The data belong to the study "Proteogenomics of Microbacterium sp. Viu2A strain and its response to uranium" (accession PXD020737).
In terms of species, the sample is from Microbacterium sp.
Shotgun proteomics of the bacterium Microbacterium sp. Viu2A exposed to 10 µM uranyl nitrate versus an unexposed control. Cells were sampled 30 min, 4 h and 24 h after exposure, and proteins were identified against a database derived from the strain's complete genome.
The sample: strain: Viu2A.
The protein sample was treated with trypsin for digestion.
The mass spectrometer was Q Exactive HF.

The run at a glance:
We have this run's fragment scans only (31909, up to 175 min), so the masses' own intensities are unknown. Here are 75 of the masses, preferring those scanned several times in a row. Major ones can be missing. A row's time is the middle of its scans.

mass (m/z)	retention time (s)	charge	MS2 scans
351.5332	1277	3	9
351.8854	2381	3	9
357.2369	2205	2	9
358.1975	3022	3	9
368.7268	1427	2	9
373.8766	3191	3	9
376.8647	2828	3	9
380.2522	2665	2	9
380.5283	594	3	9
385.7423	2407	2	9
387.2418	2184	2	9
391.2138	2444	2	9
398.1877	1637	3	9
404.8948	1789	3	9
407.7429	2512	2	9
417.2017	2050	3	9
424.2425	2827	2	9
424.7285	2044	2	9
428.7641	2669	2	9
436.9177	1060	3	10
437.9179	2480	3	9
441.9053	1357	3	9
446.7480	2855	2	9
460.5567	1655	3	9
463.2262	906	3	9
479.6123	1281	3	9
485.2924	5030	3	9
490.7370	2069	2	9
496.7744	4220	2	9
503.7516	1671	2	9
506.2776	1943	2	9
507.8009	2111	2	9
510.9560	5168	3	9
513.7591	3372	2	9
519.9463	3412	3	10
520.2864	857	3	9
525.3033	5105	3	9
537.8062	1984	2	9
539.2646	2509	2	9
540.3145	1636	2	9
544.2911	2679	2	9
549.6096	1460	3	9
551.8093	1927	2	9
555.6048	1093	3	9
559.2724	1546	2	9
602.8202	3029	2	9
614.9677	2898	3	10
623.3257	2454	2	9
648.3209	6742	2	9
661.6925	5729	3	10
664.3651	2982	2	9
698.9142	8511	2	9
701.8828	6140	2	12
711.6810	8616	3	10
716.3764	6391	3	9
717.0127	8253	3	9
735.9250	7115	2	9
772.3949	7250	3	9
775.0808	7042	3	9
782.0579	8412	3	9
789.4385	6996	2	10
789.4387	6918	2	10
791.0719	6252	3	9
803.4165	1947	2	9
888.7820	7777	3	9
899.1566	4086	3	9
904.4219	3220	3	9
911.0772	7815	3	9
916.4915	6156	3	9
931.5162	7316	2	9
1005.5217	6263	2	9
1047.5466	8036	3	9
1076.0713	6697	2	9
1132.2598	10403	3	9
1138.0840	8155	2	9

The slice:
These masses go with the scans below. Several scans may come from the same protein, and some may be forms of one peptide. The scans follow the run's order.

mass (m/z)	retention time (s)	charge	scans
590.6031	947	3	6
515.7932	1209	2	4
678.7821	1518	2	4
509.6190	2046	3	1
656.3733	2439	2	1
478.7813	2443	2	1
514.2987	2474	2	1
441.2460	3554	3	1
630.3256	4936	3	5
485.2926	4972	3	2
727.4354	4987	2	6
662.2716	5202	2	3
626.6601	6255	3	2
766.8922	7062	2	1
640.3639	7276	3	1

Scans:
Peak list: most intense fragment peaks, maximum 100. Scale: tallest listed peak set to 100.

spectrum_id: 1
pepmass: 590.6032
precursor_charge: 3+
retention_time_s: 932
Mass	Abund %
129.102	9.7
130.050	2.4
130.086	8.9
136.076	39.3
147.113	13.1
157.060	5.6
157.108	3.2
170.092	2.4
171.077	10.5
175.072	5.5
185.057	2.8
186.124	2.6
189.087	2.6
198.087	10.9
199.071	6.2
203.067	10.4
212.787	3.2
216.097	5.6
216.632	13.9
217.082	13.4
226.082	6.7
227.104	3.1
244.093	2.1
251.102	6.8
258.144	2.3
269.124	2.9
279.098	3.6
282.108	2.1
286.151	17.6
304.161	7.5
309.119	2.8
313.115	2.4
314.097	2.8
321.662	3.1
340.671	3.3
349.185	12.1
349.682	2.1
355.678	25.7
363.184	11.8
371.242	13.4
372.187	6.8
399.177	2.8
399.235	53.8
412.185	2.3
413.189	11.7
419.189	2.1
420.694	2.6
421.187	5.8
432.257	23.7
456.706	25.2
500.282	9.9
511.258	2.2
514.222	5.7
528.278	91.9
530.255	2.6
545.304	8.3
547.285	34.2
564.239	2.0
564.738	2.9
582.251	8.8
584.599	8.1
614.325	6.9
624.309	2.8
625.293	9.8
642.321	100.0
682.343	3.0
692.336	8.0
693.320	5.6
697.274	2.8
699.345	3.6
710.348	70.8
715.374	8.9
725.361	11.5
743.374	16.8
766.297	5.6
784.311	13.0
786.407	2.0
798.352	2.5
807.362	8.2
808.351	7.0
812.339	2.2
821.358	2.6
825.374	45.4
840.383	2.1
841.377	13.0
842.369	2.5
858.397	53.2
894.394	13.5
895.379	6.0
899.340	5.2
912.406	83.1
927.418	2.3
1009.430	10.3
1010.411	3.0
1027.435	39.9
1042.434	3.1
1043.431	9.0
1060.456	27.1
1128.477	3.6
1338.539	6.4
Assignments: y1 +K at 147.113, y3 +RE at 432.257, y3++ at 216.632, y4 +D at 547.285, y5 +Y at 710.348, y5++ at 355.678, y6 +D at 825.374, y6++ at 413.189, y7 +S at 912.406, y7++ at 456.706, y8 +D at 1027.435, y8++ at 514.222, y9 +T at 1128.477, y9++ at 564.738, b2 +RE at 286.151, b3 +I at 399.235, b4 +E at 528.278, b5 +N at 642.321, b5++ at 321.662, b6 +T at 743.374, b6++ at 372.187, b7 +D at 858.397, b9 +SD at 1060.456, b11 +YD at 1338.539, b13++ +RE at 812.339, y1-H2O at 129.102, y1-NH3 at 130.086, y2-H2O at 258.144, y4-NH3 at 530.255, y5-H2O at 692.336, y5-NH3 at 693.320, y6-NH3 at 808.351, y7-H2O at 894.394, y7-NH3 at 895.379, y8-H2O at 1009.430, y8-NH3 at 1010.411, y13-H2O++ at 798.352, b2-NH3 at 269.124, b5-H2O at 624.309, b5-NH3 at 625.293, b6-H2O at 725.361, b6-H2O++ at 363.184, b7-H2O at 840.383, b7-NH3 at 841.377, b7-H2O++ at 420.694, b7-NH3++ at 421.187, b8-H2O at 927.418, b9-H2O at 1042.434, b9-NH3 at 1043.431, a3 at 371.242, a4 at 500.282, a5 at 614.325, a6 at 715.374, prec-H2O+++ at 584.599, DS-CO internal at 175.072, DS-H2O internal at 185.057, TD-CO internal at 189.087, NT-H2O internal at 198.087, TD-H2O internal at 199.071, DS internal at 203.067, NT internal at 216.097, TD internal at 217.082, EN-H2O internal at 226.082, EN internal at 244.093, DY-CO internal at 251.102, DY internal at 279.098, YDRE internal at 564.239, imm(Y) at 136.076
Best match: REIENTDSDYDREK
Conf.: 99%
From: Chaperonin GroEL (groL, A0ACD4B3T3, Microbacterium maritypicum)

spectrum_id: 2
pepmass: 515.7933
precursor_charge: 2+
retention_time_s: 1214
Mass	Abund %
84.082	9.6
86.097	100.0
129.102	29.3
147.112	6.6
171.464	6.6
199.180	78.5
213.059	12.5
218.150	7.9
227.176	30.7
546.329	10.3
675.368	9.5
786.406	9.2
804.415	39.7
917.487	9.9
Assignments: y1 +K at 147.112, y2 +A at 218.150, y5 +AEK at 546.329, y6 +E at 675.368, y7 +E at 804.415, y8 +L at 917.487, b2 +LL at 227.176, y1-H2O at 129.102, y7-H2O at 786.406, a2 at 199.180, imm(K-NH3) at 84.082, imm(L/I) at 86.097
Best match: LLEEAEKAK
Conf.: 99%
From: Membrane protein insertase YidC (yidC, A0AAD3ZX60, Microbacterium maritypicum)

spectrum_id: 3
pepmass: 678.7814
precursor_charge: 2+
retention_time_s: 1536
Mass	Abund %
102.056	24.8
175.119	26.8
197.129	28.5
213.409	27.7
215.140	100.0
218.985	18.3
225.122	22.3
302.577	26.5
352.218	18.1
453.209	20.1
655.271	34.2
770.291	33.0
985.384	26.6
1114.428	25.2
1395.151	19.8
Assignments: y1 +R at 175.119, y3 +YD at 453.209, y5 +SD at 655.271, y6 +D at 770.291, y8 +NT at 985.384, y9 +E at 1114.428, b2-H2O at 225.122, a1 at 102.056, a2 at 215.140
Best match: EIENTDSDYDR
Conf.: 99%
From: Chaperonin GroEL (groL, A0ACD4B3T3, Microbacterium maritypicum)

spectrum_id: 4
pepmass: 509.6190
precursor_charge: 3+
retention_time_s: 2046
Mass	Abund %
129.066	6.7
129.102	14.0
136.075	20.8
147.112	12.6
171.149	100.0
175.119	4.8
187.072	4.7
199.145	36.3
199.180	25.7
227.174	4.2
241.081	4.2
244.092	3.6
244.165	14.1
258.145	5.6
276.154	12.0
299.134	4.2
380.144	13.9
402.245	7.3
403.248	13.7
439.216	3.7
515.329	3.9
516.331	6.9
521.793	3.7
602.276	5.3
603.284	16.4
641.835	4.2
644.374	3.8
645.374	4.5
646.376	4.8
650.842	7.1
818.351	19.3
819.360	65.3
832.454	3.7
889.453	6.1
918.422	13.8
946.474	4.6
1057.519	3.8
Assignments: y1 +K at 147.112, y2 +P at 244.165, y5++ +AEA at 258.145, y10++ at 521.793, y12++ +EE at 650.842, b2 +LL at 227.174, y1-H2O at 129.102, y12-H2O++ at 641.835, a2 at 199.180
Best match: LLEEAEKAKAEAPK
Conf.: 90%
From: Membrane protein insertase YidC (yidC, A0AAD3ZX60, Microbacterium maritypicum)

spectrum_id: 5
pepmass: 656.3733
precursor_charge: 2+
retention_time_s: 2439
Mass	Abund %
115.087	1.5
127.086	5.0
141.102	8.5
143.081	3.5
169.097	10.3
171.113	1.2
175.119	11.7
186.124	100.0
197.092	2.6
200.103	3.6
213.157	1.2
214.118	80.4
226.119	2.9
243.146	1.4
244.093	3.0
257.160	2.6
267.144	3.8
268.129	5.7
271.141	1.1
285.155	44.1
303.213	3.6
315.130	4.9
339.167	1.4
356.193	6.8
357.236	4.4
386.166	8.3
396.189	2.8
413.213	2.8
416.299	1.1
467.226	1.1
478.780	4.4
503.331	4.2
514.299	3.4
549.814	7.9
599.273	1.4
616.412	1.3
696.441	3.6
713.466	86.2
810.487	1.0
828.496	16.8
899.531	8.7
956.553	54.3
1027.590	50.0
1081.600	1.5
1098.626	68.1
Assignments: y1 +R at 175.119, y2 +K at 303.213, y3 +L at 416.299, y4 +S at 503.331, y5 +I at 616.412, y6 +P at 713.466, y6++ at 357.236, y7 +D at 828.496, y8 +A at 899.531, y9 +G at 956.553, y9++ at 478.780, y10 +A at 1027.590, y10++ at 514.299, y11 +A at 1098.626, y11++ at 549.814, b2 +NV at 214.118, b3 +A at 285.155, b4 +A at 356.193, b5 +G at 413.213, b7 +AD at 599.273, y6-NH3 at 696.441, y7-H2O at 810.487, y11-NH3 at 1081.600, b2-NH3 at 197.092, b3-H2O at 267.144, b3-NH3 at 268.129, b4-NH3 at 339.167, b5-NH3 at 396.189, b6-NH3 at 467.226, a2 at 186.124, a3 at 257.160, AA-CO internal at 115.087, AA internal at 143.081, VA internal at 171.113, AAG internal at 200.103, GAD internal at 244.093, AAGA internal at 271.141, AGAD internal at 315.130
Best match: NVAAGADPISLKR
Conf.: 99%
From: Chaperonin GroEL (groL, A0ACD4B3T3, Microbacterium maritypicum)

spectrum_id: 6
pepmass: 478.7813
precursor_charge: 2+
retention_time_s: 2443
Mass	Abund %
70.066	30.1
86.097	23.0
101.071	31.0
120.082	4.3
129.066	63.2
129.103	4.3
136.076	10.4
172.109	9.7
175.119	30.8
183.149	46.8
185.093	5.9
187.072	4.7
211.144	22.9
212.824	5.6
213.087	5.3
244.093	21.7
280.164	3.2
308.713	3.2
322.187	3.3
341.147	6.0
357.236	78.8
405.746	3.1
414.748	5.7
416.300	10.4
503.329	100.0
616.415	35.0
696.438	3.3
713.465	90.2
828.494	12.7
Relative to scan 5, this peptide measures about 355.18 Da lighter. Recurring here: scan 5's y1, y3, y4, y5, y6, y6++ and y7. Shifted by that mass: that scan's b7 to 244.093 (b3 here).
Assignments: y1 +R at 175.119, y3 +LK at 416.300, y4 +S at 503.329, y5 +I at 616.415, y5++ at 308.713, y6 +P at 713.465, y6++ at 357.236, y7 +D at 828.494, y7++ at 414.748, b2 +GA at 129.066, b3 +D at 244.093, b4 +P at 341.147, y6-NH3 at 696.438, y7-H2O++ at 405.746, a2 at 101.071, PI-CO internal at 183.149, DP-CO internal at 185.093, AD internal at 187.072, PI internal at 211.144, DP internal at 213.087, imm(P) at 70.066, imm(L/I) at 86.097
Best match: GADPISLKR
Conf.: 99%
From: Chaperonin GroEL (groL, A0ACD4B3T3, Microbacterium maritypicum)

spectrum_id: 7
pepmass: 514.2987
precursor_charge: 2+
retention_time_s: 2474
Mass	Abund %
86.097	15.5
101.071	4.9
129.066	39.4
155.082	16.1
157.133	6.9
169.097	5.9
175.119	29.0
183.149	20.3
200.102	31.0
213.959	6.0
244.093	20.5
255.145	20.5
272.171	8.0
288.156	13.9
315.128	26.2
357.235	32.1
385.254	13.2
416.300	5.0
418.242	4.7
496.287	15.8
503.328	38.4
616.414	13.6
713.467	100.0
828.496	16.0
Compared with scan 6, the neutral mass is about 71.03 Da heavier. Recurring here: that scan's y1, y3, y4, y5, y6, y6++ and y7. Shifted by that mass: that scan's b2 to 200.102 (b3 here), b3 to 315.128 (b4 here).
Assignments: y1 +R at 175.119, y3 +LK at 416.300, y4 +S at 503.328, y5 +I at 616.414, y6 +P at 713.467, y6++ at 357.235, y7 +D at 828.496, b2 +AG at 129.066, b3 +A at 200.102, b4 +D at 315.128, b9-H2O++ at 418.242, a2 at 101.071, GAD internal at 244.093, imm(L/I) at 86.097
Best match: AGADPISLKR
Conf.: 99%
From: Chaperonin GroEL (groL, A0ACD4B3T3, Microbacterium maritypicum)

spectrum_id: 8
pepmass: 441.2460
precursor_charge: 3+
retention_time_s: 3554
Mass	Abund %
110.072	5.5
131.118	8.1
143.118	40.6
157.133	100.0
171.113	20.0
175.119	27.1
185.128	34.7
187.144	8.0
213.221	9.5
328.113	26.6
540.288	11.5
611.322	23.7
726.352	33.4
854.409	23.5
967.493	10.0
Assignments: y1 +R at 175.119, y4 +HLD at 540.288, y5 +A at 611.322, y6 +D at 726.352, y7 +Q at 854.409, y8 +L at 967.493, b2 +AI at 185.128, a2 at 157.133, AV-CO internal at 143.118, AV internal at 171.113, imm(H) at 110.072
Best match: AIAVLQDAHLDR
Conf.: 99%
From: Pyrroline-5-carboxylate reductase (proC, A0AAJ5VCL2, Microbacterium maritypicum)

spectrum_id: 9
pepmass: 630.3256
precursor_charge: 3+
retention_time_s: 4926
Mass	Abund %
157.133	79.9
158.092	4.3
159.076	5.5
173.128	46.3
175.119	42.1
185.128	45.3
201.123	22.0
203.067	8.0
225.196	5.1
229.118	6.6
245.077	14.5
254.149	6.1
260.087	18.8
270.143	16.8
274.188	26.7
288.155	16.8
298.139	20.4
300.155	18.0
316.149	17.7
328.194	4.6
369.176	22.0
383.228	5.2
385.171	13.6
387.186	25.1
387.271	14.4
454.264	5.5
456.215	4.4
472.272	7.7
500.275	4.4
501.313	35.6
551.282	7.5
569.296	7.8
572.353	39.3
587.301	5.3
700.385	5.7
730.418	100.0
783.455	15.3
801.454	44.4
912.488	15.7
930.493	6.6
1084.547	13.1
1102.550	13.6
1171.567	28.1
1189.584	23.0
Assignments: y1 +R at 175.119, y2 +V at 274.188, y3 +I at 387.271, y4 +N at 501.313, y5 +A at 572.353, y7 +TG at 730.418, y8 +A at 801.454, y9 +E at 930.493, y11 +GD at 1102.550, y12 +S at 1189.584, b2 +AL at 185.128, b3 +D at 300.155, b4 +S at 387.186, b5 +L at 500.275, b6 +S at 587.301, b7 +L at 700.385, y1-NH3 at 158.092, y8-H2O at 783.455, y9-H2O at 912.488, y11-H2O at 1084.547, y12-H2O at 1171.567, b4-H2O at 369.176, b6-H2O at 569.296, a2 at 157.133, a5 at 472.272, TG internal at 159.076, SL-CO internal at 173.128, SL internal at 201.123, DS internal at 203.067, LD internal at 229.118, DE internal at 245.077, SGD internal at 260.087, SLS-H2O internal at 270.143, SLS internal at 288.155, LDS-H2O internal at 298.139, LDS internal at 316.149
Best match: ALDSLSLSGDEATGANIVR
Conf.: 99%
From: Chaperonin GroEL (groL, A0ACD4B3T3, Microbacterium maritypicum)

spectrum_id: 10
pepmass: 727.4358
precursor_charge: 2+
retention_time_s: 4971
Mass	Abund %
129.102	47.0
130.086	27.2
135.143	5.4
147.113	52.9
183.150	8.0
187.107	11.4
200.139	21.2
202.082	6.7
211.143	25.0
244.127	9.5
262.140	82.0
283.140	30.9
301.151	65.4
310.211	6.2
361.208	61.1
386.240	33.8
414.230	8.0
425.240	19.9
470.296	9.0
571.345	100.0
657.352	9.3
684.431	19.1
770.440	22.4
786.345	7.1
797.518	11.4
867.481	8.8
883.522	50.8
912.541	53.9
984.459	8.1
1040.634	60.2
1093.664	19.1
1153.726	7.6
Assignments: y1 +K at 147.113, y2 +D at 262.140, y3 +V at 361.208, y5 +PI at 571.345, y6 +L at 684.431, y7 +L at 797.518, y8 +D at 912.541, y9 +K at 1040.634, y10 +I at 1153.726, b2 +VS at 187.107, b3 +N at 301.151, b4 +I at 414.230, b6 +KD at 657.352, b7 +L at 770.440, b8 +L at 883.522, b10 +PI at 1093.664, y1-H2O at 129.102, y1-NH3 at 130.086, y2-H2O at 244.127, b3-H2O at 283.140, a4 at 386.240, LP-CO internal at 183.150, SN internal at 202.082, LP internal at 211.143, PIV internal at 310.211, PIVD internal at 425.240, IKDL internal at 470.296
Best match: VSNIKDLLPIVDK
Conf.: 99%
From: Chaperonin GroEL (groL, A0ACD4B3T3, Microbacterium maritypicum)

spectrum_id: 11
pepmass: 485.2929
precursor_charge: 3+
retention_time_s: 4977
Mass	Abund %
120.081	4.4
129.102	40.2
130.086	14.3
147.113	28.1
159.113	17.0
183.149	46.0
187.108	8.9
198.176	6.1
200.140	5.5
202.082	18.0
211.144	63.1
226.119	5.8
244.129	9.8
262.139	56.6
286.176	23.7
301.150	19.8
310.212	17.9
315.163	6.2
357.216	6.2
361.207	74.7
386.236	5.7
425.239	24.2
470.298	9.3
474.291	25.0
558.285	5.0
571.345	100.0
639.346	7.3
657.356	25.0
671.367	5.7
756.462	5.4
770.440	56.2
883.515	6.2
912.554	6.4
Same neutral mass as scan 10, in a different charge state and at about the same time. Recurring here: that scan's b2, b3, b6, b7, y1, y2, y3 and y5.
Assignments: y1 +K at 147.113, y2 +D at 262.139, y3 +V at 361.207, y4 +I at 474.291, y5 +P at 571.345, y5++ at 286.176, b2 +VS at 187.108, b3 +N at 301.150, b6 +IKD at 657.356, b7 +L at 770.440, y1-H2O at 129.102, y1-NH3 at 130.086, y2-H2O at 244.129, b6-H2O at 639.346, a2 at 159.113, LP-CO internal at 183.149, SN internal at 202.082, LP internal at 211.144, PIV internal at 310.212, SNI internal at 315.163, IKD internal at 357.216, PIVD internal at 425.239, IKDL internal at 470.298
Best match: VSNIKDLLPIVDK
Conf.: 99%
From: Chaperonin GroEL (groL, A0ACD4B3T3, Microbacterium maritypicum)

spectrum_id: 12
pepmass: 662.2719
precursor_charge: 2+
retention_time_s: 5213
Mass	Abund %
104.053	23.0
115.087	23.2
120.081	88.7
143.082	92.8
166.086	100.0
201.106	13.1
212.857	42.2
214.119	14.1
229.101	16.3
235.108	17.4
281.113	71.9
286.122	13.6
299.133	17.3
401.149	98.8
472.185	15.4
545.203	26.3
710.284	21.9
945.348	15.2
Assignments: y1 +F at 166.086, y2 +D at 281.113, y7 at 710.284, b2 +AA at 143.082, b3 +A at 214.119, a2 at 115.087, PM-CO internal at 201.106, PM internal at 229.101, PMG internal at 286.122, PSGG internal at 299.133, PMGD internal at 401.149, PSGGMD internal at 545.203, imm(M) at 104.053, imm(F) at 120.081
Best match: AAAPMGDPSGGMDF
Conf.: 90%
From: Chaperonin GroEL (groL, A0ACD4B3T3, Microbacterium maritypicum)

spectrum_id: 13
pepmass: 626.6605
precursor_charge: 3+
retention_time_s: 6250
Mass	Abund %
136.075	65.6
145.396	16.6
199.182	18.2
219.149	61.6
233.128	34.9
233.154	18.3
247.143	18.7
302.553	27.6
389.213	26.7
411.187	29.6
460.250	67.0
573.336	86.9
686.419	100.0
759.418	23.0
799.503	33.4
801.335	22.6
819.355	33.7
Assignments: y3 +NQK at 389.213, y4 +A at 460.250, y5 +I at 573.336, y6 +L at 686.419, y7 +I at 799.503, b7 at 819.355, b4-NH3 at 411.187, b7-H2O at 801.335, VF-CO internal at 219.149, VF internal at 247.143, imm(Y) at 136.075
Best match: QEAVFEDPYILIANQK
Conf.: 90%
From: Chaperonin GroEL (groL, A0ACD4B3T3, Microbacterium maritypicum)

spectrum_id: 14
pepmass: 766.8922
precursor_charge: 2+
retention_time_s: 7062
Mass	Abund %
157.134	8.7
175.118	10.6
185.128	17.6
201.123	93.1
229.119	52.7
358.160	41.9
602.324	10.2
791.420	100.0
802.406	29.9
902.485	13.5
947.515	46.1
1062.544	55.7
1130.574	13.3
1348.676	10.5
Assignments: y1 +R at 175.118, y6 at 791.420, y8 +GV at 947.515, y9 +D at 1062.544, b2 +DI at 229.119, b3 +E at 358.160, a2 at 201.123
Best match: DIEIDGVPYLWGR
Conf.: 99%
From: Succinyl-diaminopimelate desuccinylase (dapE, A0AAJ5V8N6, Microbacterium maritypicum)

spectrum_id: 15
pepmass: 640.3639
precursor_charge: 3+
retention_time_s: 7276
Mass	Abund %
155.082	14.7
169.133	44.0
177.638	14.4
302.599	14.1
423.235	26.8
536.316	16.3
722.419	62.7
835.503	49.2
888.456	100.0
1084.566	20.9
Assignments: y3 +TFR at 423.235, y4 +L at 536.316, y6 +SV at 722.419, y7 +L at 835.503, b8 at 888.456, GP internal at 155.082
Best match: IARDEVFGPVLSVLTFR
Conf.: 90%
From: Aldehyde dehydrogenase family protein (NMQ05_07535, A0ACD4BA85, Microbacterium maritypicum)

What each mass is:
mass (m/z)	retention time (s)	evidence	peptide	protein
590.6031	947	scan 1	REIENTDSDYDREK	groL
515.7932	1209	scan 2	LLEEAEKAK	yidC
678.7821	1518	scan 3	EIENTDSDYDR	groL
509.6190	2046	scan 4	LLEEAEKAKAEAPK	yidC
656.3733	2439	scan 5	NVAAGADPISLKR	groL
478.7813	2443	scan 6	GADPISLKR	groL
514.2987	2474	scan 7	AGADPISLKR	groL
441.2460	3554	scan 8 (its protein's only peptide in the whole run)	AIAVLQDAHLDR	proC (rests on one peptide)
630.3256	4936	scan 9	ALDSLSLSGDEATGANIVR	groL
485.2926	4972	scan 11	VSNIKDLLPIVDK	groL
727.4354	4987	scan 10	VSNIKDLLPIVDK	groL
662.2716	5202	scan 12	AAAPMGDPSGGMDF	groL
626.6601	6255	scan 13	QEAVFEDPYILIANQK	groL
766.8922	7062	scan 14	DIEIDGVPYLWGR	dapE
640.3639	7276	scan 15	IARDEVFGPVLSVLTFR	Aldehyde dehydrogenase family protein (A0ACD4BA85)

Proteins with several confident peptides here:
- Scans 1, 3, 5, 6, 7, 9, 10, 11, 12 and 13: 9 peptides of Chaperonin GroEL (groL, A0ACD4B3T3, Microbacterium maritypicum). These scans cover residues 105-117, 209-237, 349-362, 424-442 and 526-539 of its 539 residues.
- Scans 2 and 4: 2 peptides of Membrane protein insertase YidC (yidC, A0AAD3ZX60, Microbacterium maritypicum). These scans cover residues 326-339 of its 356 residues.